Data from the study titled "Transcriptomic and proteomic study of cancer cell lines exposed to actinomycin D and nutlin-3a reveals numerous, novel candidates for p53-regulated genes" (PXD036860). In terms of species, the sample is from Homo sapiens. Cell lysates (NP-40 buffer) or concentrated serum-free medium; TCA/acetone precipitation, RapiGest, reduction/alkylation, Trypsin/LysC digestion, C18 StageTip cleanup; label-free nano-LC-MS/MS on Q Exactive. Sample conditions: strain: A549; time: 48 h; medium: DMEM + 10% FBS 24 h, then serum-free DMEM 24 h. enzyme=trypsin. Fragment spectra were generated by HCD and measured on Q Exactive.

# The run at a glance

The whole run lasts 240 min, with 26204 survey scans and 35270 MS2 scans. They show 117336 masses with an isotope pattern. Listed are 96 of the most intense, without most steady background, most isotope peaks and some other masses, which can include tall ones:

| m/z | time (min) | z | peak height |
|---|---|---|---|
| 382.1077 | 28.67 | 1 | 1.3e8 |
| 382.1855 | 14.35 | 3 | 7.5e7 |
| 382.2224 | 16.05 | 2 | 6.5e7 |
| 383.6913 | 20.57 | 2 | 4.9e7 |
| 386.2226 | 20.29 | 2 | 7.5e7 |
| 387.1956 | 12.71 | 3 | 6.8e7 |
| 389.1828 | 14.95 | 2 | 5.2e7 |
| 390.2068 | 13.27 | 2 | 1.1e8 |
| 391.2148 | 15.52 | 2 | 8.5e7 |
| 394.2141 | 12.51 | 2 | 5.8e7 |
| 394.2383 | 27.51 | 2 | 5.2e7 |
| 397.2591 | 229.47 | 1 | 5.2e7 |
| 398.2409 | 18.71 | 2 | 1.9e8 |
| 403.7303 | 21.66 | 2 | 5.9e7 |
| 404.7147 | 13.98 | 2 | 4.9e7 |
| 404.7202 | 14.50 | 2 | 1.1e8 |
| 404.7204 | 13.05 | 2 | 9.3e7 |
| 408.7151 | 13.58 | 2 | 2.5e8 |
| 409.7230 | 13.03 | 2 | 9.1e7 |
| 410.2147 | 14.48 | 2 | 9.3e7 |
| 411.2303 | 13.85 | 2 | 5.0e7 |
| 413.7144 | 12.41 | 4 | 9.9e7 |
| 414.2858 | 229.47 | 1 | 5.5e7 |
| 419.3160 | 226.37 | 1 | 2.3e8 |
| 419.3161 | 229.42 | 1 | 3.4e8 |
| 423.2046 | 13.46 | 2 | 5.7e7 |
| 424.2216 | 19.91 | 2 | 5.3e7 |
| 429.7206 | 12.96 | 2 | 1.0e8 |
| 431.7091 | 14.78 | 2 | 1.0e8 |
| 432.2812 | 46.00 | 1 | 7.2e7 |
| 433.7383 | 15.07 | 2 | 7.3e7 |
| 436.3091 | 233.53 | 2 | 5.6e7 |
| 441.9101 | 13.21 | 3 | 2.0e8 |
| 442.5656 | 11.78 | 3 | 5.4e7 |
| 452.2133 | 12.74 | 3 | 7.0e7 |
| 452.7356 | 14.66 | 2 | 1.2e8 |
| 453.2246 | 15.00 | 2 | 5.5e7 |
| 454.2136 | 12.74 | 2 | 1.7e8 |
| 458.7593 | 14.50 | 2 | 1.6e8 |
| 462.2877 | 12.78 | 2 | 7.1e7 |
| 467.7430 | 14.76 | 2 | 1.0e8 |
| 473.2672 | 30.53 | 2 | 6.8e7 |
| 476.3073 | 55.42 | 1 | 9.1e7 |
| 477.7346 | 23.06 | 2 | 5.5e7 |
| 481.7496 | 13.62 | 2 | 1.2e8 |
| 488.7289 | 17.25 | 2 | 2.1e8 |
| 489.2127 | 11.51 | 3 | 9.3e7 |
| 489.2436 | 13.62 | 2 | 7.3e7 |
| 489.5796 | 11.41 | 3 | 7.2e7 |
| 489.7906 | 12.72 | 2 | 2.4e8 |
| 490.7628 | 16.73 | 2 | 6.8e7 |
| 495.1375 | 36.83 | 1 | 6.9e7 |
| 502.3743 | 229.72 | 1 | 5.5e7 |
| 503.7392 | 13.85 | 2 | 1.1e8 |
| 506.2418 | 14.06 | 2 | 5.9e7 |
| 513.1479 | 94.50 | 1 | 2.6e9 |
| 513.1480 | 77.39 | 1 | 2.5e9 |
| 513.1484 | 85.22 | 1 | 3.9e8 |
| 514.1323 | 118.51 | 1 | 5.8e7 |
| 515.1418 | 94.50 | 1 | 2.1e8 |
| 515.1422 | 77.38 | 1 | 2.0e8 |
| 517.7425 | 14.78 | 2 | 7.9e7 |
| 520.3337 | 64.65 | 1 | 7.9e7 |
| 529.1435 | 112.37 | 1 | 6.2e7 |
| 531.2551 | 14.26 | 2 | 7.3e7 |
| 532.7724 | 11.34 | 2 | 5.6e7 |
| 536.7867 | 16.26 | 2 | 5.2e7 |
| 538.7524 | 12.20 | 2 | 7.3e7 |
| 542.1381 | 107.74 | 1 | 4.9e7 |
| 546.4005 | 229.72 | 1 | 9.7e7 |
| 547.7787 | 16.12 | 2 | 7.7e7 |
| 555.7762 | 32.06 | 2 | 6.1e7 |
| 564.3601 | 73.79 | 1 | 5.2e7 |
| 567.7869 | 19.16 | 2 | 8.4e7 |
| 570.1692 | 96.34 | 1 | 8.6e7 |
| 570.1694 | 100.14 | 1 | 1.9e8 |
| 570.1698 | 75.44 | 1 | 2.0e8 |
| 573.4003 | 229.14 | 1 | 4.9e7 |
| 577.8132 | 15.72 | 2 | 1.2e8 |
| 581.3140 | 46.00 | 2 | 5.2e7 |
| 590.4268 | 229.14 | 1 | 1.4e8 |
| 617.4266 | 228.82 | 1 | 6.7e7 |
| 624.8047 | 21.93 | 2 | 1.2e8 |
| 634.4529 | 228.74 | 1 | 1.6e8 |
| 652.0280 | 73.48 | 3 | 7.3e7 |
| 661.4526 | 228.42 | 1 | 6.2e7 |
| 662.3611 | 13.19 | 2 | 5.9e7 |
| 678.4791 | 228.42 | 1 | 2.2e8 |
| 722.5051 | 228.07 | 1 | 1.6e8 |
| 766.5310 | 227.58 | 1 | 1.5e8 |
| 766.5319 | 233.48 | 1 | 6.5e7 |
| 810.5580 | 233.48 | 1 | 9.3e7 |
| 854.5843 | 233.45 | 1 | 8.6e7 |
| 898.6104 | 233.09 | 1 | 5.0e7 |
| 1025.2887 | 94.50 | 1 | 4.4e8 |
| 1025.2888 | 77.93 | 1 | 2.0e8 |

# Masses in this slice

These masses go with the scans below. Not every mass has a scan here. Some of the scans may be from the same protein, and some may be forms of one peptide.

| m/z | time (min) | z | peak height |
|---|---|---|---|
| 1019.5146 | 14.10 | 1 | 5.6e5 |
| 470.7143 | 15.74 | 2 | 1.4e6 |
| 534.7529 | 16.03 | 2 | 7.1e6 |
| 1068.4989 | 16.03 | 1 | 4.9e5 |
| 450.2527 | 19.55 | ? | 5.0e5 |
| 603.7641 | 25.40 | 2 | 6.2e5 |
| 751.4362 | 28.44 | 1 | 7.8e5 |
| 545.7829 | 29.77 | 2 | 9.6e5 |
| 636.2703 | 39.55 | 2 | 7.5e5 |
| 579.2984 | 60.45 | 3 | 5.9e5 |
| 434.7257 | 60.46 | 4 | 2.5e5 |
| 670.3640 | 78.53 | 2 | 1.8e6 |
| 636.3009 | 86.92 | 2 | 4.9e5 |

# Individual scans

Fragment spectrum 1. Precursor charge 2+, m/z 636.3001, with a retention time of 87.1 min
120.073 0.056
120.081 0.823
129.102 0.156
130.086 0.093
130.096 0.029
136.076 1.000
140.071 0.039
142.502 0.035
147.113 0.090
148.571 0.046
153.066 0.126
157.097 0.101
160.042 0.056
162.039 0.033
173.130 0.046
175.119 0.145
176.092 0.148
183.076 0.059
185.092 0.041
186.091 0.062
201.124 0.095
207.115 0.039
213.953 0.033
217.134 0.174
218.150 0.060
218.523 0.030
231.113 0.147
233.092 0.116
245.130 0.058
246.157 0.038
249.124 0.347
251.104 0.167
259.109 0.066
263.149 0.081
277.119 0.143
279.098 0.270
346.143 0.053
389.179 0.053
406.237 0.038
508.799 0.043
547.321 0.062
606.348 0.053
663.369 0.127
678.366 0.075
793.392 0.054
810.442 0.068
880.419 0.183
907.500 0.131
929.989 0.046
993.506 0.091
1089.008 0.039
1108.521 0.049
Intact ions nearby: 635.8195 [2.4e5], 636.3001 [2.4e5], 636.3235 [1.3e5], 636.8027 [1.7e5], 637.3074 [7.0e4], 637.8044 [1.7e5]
Peaks accounted for:
* 136.076 = Imm-Y
* 279.098 = b2
* 880.419 = y8
* 251.104 = a2
* 175.119 = y1
* 993.506 = y9
* 678.366 = y6
* 547.321 = y5
* 793.392 = y7
* 1108.521 = y10
* 246.157 = y2
Possible identities: {"YDISDMTSIAR": 0.99}

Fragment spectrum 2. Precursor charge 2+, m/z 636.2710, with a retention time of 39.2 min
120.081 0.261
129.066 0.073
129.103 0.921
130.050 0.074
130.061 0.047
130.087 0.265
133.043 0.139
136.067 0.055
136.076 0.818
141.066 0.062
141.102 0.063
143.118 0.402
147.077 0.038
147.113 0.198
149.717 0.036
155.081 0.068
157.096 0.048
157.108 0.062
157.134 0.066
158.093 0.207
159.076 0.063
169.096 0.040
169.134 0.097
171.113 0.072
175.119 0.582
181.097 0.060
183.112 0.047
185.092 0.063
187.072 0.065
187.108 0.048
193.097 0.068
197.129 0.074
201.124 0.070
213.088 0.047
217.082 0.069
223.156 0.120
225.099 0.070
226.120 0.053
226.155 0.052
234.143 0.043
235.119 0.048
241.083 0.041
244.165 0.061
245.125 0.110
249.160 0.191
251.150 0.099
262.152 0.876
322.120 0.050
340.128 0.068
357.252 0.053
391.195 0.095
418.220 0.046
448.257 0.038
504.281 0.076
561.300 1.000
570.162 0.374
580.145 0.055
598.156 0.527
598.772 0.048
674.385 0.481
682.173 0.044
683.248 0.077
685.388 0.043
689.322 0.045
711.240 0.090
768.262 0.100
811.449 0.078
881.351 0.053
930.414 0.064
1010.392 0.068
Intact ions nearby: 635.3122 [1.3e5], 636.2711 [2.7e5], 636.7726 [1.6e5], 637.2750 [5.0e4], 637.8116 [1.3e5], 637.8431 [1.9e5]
Peaks accounted for:
* 561.300 = y5
* 262.152 = y2
* 175.119 = y1
* 598.156 = b5
* 674.385 = y6
* 143.118 = internal-LG-CO
* 570.162 = a5
* 158.093 = y1-NH3
* 223.156 = internal-HL-CO
* 245.125 = y2-NH3
* 768.262 = b7
* 251.150 = internal-HL
* 391.195 = y3
* 711.240 = b6
* 811.449 = y7
* 683.248 = a6
* 504.281 = y4
* 171.113 = internal-LG
* 217.082 = internal-ES
* 1010.392 = b9
* 340.128 = internal-SDH
* 157.108 = y1-H2O
* 580.145 = b5-H2O
* 881.351 = b8
Possible identities: {"C(+39.99)DSDHLGLESR": 0.70}

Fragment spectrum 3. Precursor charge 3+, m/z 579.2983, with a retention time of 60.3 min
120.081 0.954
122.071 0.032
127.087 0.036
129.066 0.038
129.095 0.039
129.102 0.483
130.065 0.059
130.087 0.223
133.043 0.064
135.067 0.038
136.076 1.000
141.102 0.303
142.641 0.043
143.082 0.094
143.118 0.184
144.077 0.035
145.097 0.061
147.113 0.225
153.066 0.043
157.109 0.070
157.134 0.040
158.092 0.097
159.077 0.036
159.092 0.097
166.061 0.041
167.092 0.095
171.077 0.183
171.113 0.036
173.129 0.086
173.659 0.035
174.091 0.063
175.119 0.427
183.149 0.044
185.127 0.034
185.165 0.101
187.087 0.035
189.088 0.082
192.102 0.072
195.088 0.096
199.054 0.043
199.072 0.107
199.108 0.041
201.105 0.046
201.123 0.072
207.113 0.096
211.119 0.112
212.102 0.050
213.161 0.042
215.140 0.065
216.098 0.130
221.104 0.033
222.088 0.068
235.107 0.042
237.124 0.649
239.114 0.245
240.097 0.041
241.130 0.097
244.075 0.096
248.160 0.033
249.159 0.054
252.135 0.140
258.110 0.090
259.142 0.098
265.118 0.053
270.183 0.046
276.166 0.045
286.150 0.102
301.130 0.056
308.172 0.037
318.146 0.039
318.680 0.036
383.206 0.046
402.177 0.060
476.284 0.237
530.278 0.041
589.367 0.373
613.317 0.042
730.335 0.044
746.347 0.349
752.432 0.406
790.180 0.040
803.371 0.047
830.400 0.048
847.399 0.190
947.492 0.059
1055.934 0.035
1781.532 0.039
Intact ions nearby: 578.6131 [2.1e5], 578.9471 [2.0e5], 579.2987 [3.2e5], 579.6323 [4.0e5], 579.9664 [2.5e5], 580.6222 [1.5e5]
Peaks accounted for:
* 136.076 = Imm-Y
* 120.081 = Imm-F
* 175.119 = y1
* 752.432 = y6
* 589.367 = y5
* 746.347 = b6
* 239.114 = internal-TH
* 476.284 = y4
* 847.399 = b7
* 211.119 = internal-TH-CO
* 286.150 = b2
* 259.142 = y2-NH3
* 158.092 = y1-NH3
* 173.129 = internal-LS-CO
* 201.123 = internal-LS
* 157.109 = y1-H2O
* 215.140 = internal-LT
* 402.177 = internal-THY
* 301.130 = internal-HY
* 383.206 = b3
* 276.166 = y2
* 613.317 = b5-H2O
* 530.278 = b4
* 135.067 = b2-NH3 2+
* 221.104 = internal-TH-H2O
Possible identities: {"REPFTDTHYLSLTR": 0.99}

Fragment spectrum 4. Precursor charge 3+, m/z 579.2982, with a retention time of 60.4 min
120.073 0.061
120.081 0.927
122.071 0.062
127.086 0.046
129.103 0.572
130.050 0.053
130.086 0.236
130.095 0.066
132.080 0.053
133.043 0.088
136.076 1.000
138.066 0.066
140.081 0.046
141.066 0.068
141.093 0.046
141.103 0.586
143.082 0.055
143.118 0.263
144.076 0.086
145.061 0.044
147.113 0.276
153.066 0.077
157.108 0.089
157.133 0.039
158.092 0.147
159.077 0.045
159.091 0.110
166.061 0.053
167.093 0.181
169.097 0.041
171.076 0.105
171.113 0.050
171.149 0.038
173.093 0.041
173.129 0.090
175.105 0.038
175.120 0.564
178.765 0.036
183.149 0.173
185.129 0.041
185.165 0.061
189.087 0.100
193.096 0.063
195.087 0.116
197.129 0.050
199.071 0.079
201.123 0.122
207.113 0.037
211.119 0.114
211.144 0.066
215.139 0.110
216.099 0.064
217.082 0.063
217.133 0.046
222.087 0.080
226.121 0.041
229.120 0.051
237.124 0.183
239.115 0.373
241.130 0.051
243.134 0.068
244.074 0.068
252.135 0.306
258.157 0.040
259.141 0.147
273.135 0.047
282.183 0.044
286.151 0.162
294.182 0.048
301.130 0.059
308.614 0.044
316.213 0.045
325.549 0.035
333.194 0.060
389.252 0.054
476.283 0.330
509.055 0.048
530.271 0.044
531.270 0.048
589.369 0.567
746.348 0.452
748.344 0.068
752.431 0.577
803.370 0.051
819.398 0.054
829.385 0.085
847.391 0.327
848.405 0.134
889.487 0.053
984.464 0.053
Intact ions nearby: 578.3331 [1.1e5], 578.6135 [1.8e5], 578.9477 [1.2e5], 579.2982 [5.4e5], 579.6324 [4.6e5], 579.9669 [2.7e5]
The same precursor as scan 3 and at about the same time. The peaks in common include scan 3's b2, b4, b6, b7, y1, y4, y5 and y6.
Peaks accounted for:
* 136.076 = Imm-Y
* 120.081 = Imm-F
* 752.431 = y6
* 589.369 = y5
* 175.120 = y1
* 746.348 = b6
* 239.115 = internal-TH
* 476.283 = y4
* 847.391 = b7
* 286.151 = b2
* 259.141 = y2-NH3
* 158.092 = y1-NH3
* 201.123 = internal-LS
* 211.119 = internal-TH-CO
* 215.139 = internal-LT
* 189.087 = internal-TD-CO
* 173.129 = internal-LS-CO
* 157.108 = y1-H2O
* 829.385 = b7-H2O
* 199.071 = internal-TD-H2O
* 217.082 = internal-TD
* 301.130 = internal-HY
* 819.398 = a7
* 389.252 = y3
* 984.464 = b8
* 889.487 = y7
* 197.129 = internal-LT-H2O
* 273.135 = internal-HY-CO
* 530.271 = b4
* 258.157 = a2
Possible identities: {"REPFTDTHYLSLTR": 0.99}

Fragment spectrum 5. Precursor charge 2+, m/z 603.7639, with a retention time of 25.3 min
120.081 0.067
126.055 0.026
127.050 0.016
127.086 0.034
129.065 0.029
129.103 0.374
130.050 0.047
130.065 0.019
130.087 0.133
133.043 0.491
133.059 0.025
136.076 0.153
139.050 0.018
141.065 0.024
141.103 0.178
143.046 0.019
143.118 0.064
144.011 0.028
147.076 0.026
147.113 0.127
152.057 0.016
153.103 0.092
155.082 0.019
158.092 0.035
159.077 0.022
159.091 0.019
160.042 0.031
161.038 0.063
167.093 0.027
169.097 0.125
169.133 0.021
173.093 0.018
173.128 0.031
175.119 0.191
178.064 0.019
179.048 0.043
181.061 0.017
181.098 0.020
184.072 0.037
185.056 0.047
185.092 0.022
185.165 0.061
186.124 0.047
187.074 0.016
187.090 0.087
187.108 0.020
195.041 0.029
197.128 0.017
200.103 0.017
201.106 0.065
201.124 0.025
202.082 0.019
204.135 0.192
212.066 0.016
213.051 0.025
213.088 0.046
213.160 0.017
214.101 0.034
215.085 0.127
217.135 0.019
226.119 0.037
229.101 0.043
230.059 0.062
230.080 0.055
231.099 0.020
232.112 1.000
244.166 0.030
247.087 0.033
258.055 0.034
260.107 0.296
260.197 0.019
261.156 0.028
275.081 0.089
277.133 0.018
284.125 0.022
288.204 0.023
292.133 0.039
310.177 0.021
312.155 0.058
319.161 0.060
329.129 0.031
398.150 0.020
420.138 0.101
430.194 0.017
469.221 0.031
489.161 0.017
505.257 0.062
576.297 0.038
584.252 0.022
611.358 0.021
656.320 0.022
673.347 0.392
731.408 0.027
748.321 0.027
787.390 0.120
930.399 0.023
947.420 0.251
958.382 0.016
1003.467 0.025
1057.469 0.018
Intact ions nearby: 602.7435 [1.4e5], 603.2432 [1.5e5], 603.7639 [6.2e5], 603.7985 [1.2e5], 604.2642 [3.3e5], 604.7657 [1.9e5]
Peaks accounted for:
* 232.112 = a2
* 133.043 = a1
* 673.347 = y6
* 260.107 = b2
* 947.420 = y8
* 175.119 = y1
* 141.103 = internal-PA-CO
* 169.097 = internal-PA
* 787.390 = y7
* 420.138 = b3
* 275.081 = internal-C(+57.02)N
* 505.257 = y4
* 576.297 = y5
* 226.119 = internal-PAG
* 158.092 = y1-NH3
* 247.087 = internal-C(+57.02)N-CO
* 129.065 = internal-AG
* 930.399 = y8-NH3
* 288.204 = y2
* 656.320 = y6-NH3
Possible identities: {"C(+57.02)VC(+57.02)NPAGC(+57.02)LR": 0.99}

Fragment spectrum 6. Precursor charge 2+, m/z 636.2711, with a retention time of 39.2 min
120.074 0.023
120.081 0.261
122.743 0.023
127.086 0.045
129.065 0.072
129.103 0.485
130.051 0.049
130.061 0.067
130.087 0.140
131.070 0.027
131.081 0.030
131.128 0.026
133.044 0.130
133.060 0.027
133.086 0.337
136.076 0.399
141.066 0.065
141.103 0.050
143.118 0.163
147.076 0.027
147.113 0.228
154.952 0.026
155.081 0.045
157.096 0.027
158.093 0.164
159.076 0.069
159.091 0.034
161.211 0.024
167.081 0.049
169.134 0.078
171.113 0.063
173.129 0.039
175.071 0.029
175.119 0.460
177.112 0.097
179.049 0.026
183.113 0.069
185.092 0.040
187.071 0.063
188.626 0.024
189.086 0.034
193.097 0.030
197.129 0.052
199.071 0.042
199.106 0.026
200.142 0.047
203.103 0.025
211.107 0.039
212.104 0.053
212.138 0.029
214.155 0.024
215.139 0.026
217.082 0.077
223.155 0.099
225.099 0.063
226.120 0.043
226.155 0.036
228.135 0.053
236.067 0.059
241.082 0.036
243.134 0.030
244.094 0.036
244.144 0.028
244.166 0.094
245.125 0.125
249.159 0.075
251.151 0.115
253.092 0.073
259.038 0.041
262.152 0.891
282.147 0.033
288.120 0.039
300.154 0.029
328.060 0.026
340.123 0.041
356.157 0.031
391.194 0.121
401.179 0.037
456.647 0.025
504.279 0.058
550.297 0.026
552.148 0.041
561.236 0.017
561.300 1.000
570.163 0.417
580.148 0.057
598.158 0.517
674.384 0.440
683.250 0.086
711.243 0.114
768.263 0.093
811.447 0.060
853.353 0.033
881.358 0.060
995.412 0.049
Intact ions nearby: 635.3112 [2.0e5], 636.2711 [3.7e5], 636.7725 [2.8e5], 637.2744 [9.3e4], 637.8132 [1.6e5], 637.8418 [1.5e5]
Peaks accounted for:
* 561.300 = y5
* 262.152 = y2
* 598.158 = b5
* 175.119 = y1
* 674.384 = y6
* 570.163 = a5
* 158.093 = y1-NH3
* 143.118 = internal-LG-CO
* 245.125 = y2-NH3
* 391.194 = y3
* 251.151 = internal-HL
* 711.243 = b6
* 223.155 = internal-HL-CO
* 768.263 = b7
* 683.250 = a6
* 217.082 = internal-ES
* 253.092 = internal-DH
* 171.113 = internal-LG
* 225.099 = internal-DH-CO
* 811.447 = y7
* 504.279 = y4
* 580.148 = b5-H2O
* 199.071 = internal-ES-H2O
* 340.123 = internal-SDH
* 259.038 = b2
* 189.086 = internal-ES-CO
* 282.147 = internal-GLE-H2O
* 243.134 = internal-LE
* 300.154 = internal-GLE
* 244.144 = y2-H2O
* 215.139 = internal-LE-CO
* 328.060 = b3-H2O
Possible identities: {"C(+39.99)DSDHLGLESR": 0.75}

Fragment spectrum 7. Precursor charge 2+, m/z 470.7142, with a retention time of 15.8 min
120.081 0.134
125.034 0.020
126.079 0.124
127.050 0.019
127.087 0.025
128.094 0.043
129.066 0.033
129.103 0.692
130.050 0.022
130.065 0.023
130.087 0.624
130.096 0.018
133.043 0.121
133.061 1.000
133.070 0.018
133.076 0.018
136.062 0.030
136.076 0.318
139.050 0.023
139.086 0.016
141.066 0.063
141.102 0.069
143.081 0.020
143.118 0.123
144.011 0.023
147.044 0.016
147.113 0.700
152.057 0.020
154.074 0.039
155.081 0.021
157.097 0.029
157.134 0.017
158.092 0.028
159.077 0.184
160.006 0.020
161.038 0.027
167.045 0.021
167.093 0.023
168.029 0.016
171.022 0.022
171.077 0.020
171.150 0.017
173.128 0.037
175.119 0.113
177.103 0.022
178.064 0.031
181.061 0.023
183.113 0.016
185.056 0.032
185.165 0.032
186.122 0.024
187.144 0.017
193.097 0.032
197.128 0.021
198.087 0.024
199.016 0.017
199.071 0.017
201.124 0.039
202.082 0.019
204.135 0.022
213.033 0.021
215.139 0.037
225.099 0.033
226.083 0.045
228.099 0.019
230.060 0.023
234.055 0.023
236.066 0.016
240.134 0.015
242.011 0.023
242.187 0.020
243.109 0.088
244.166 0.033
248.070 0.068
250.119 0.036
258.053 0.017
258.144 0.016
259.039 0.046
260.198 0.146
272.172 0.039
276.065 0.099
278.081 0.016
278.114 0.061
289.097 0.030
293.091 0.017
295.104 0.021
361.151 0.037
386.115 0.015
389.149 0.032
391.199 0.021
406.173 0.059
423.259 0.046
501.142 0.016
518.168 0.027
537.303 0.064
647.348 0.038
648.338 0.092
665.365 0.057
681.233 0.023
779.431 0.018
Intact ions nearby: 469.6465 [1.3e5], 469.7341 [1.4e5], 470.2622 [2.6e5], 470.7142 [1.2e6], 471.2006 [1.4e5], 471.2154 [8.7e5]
Peaks accounted for:
* 147.113 = y1
* 129.103 = y1-H2O
* 130.087 = y1-NH3
* 136.076 = Imm-Y
* 260.198 = y2
* 133.043 = Imm-C(cam)
* 276.065 = b2
* 648.338 = y5-NH3
* 248.070 = a2
* 537.303 = y4
* 406.173 = internal-QNY
* 665.365 = y5
* 423.259 = y3
* 518.168 = b4
* 681.233 = b5
* 391.199 = internal-NYI
* 242.187 = y2-H2O
* 258.053 = b2-H2O
* 501.142 = b4-NH3
* 386.115 = b3-H2O
Possible identities: {"DC(+57.02)QNYIK": 0.98}

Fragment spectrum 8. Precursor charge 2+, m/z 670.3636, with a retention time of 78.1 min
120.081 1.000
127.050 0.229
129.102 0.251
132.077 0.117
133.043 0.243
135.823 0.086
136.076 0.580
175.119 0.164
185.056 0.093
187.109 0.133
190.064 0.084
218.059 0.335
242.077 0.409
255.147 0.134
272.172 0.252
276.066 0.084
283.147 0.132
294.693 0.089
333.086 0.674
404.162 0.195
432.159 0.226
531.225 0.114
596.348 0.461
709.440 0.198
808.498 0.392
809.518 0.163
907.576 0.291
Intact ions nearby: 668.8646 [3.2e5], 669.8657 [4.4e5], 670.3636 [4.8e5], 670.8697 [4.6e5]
Peaks accounted for:
* 596.348 = y5
* 272.172 = y2
* 709.440 = y6
* 175.119 = y1
* 255.147 = y2-NH3
Possible identities: {"KQMQDIPINPR": 0.90}

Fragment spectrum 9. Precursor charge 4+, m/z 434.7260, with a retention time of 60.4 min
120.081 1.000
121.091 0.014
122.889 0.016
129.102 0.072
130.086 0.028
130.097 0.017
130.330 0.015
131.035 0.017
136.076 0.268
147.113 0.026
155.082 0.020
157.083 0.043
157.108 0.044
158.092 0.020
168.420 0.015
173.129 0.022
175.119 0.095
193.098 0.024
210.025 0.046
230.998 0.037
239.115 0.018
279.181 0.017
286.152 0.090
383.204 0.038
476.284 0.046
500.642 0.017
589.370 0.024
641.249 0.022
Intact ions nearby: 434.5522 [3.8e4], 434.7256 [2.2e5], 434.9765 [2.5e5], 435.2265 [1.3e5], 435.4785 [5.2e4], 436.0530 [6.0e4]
Same neutral mass as scan 3, at another charge and at about the same time. Recurring here: scan 3's b2, b3, y1, y4 and y5.
Peaks accounted for:
* 120.081 = Imm-F
* 136.076 = Imm-Y
* 175.119 = y1
* 286.152 = b2
* 476.284 = y4
* 157.108 = y1-H2O
* 383.204 = b3
* 589.370 = y5
* 158.092 = y1-NH3
* 239.115 = internal-TH
Possible identities: {"REPFTDTHYLSLTR": 0.90}

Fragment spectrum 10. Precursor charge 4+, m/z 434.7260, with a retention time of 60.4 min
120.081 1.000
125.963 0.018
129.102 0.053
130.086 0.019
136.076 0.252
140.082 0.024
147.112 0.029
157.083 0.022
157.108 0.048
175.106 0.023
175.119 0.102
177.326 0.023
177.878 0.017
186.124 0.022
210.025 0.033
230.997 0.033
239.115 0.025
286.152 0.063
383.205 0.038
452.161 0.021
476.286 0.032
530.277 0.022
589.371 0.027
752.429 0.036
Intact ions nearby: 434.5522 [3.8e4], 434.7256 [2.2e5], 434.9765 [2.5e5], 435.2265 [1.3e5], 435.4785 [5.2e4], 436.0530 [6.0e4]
The same precursor as scan 9 and at about the same time. The peaks in common include scan 9's b2, b3, y1, y4 and y5.
Peaks accounted for:
* 120.081 = Imm-F
* 136.076 = Imm-Y
* 175.119 = y1
* 286.152 = b2
* 157.108 = y1-H2O
* 383.205 = b3
* 752.429 = y6
* 476.286 = y4
* 589.371 = y5
* 239.115 = internal-TH
* 530.277 = b4
* 186.124 = y3-H2O 2+
Possible identities: {"REPFTDTHYLSLTR": 0.99}

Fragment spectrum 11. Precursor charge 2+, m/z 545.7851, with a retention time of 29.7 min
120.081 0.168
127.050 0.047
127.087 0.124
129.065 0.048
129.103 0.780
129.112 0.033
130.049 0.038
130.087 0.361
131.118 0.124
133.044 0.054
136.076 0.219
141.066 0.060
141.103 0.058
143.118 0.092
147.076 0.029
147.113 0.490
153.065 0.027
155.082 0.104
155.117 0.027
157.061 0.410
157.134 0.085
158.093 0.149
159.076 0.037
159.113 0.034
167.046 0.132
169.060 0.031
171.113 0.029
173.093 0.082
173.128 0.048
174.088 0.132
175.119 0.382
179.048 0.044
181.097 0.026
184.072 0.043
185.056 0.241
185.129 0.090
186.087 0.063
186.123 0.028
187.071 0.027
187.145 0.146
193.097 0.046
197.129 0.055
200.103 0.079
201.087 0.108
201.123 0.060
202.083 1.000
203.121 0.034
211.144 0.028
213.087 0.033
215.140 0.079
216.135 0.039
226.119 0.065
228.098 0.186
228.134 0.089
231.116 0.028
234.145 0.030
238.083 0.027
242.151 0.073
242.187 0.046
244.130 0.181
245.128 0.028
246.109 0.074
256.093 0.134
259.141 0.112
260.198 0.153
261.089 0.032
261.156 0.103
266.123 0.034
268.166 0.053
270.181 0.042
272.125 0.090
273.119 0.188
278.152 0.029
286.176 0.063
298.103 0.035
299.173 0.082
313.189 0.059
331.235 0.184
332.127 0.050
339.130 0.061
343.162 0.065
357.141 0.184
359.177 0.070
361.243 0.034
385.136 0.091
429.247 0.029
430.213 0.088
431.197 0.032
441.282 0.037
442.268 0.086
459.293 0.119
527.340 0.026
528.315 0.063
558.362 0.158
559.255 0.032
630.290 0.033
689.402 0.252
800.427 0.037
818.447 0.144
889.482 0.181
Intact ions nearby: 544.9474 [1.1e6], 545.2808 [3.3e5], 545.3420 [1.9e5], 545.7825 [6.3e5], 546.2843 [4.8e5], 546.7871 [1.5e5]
Peaks accounted for:
* 202.083 = b2
* 129.103 = y1-H2O
* 147.113 = y1
* 130.087 = y1-NH3
* 689.402 = y6
* 185.056 = b2-NH3
* 273.119 = b3
* 331.235 = y3
* 889.482 = y8
* 558.362 = y5
* 260.198 = y2
* 818.447 = y7
* 256.093 = b3-NH3
* 174.088 = a2
* 459.293 = y4
* 385.136 = b4-NH3
* 430.213 = internal-MVQA
* 442.268 = y4-NH3
* 299.173 = internal-VQA
* 359.177 = internal-MVQ
* 313.189 = internal-QAL
* 332.127 = internal-AEM
* 242.187 = y2-H2O
* 184.072 = b2-H2O
* 441.282 = y4-H2O
* 431.197 = internal-AEMV
* 245.128 = a3
Possible identities: {"SNAEMVQALK": 0.99}

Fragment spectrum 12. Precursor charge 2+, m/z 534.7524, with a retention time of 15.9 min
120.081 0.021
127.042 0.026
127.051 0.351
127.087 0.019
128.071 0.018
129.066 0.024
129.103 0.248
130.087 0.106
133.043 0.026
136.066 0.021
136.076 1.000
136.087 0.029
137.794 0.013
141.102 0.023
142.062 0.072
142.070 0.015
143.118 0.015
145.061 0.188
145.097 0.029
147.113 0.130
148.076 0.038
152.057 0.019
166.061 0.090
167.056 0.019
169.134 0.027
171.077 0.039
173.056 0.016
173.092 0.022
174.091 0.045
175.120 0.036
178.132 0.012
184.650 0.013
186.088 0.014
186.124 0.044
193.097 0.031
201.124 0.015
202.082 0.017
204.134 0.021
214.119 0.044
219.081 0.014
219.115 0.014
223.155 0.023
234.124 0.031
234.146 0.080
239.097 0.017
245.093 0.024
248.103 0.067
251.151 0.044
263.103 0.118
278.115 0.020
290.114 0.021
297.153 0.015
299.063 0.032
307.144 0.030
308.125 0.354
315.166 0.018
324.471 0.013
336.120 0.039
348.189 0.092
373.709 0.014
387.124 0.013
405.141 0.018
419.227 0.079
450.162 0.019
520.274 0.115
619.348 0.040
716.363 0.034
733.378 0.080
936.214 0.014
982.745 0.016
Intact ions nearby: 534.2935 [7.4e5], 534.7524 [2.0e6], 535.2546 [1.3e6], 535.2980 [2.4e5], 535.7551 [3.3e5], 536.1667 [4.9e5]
Peaks accounted for:
* 136.076 = Imm-Y
* 308.125 = a2
* 129.103 = y1-H2O
* 145.061 = a1
* 147.113 = y1
* 520.274 = y5
* 130.087 = y1-NH3
* 348.189 = y3
* 234.146 = y2
* 419.227 = y4
* 214.119 = internal-NV
* 186.124 = internal-NV-CO
* 619.348 = y6
* 336.120 = b2
* 716.363 = y7-NH3
* 145.097 = internal-TA-CO
* 173.092 = internal-TA
* 278.115 = internal-YN
* 450.162 = b3
* 315.166 = internal-NVT
* 202.082 = internal-NS
* 173.056 = b1
* 201.124 = internal-VT
* 186.088 = internal-AN
Possible identities: {"(+57.02)-DYNVTANSK": 0.85, "D(+57.02)YNVTANSK": 0.05}

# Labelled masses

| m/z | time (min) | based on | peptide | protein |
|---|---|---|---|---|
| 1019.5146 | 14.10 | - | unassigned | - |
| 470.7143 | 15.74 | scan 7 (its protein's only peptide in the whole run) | DC(+57.02)QNYIK | SEMA4B (rests on one peptide) |
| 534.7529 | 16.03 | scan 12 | (+57.02)-DYNVTANSK (site uncertain) | LDHA |
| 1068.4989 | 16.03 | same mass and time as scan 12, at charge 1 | (+57.02)-DYNVTANSK (site uncertain) | LDHA |
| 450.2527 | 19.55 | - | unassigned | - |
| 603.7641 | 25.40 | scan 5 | C(+57.02)VC(+57.02)NPAGC(+57.02)LR | CRIM1 |
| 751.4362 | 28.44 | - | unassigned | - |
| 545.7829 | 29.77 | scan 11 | SNAEMVQALK | GCNT3 |
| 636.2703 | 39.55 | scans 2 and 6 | C(+39.99)DSDHLGLESR (uncertain) | GCNT3, if the peptide is right |
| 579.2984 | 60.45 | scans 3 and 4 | REPFTDTHYLSLTR | GCNT3 |
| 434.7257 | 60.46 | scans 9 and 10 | REPFTDTHYLSLTR | GCNT3 |
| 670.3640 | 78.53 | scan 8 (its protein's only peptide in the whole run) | KQMQDIPINPR | POLI (rests on one peptide) |
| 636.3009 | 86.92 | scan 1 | YDISDMTSIAR | GCNT3 |

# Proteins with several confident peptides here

- Scans 1, 3, 4, 9, 10 and 11: 3 peptides of Beta-1,3-galactosyl-O-glycosyl-glycoprotein beta-1,6-N-acetylglucosaminyltransferase 3 (GCNT3, O95395). These scans cover residues 95-108, 235-244 and 352-362 of its 438 residues. Scans 2 and 6 may belong here too.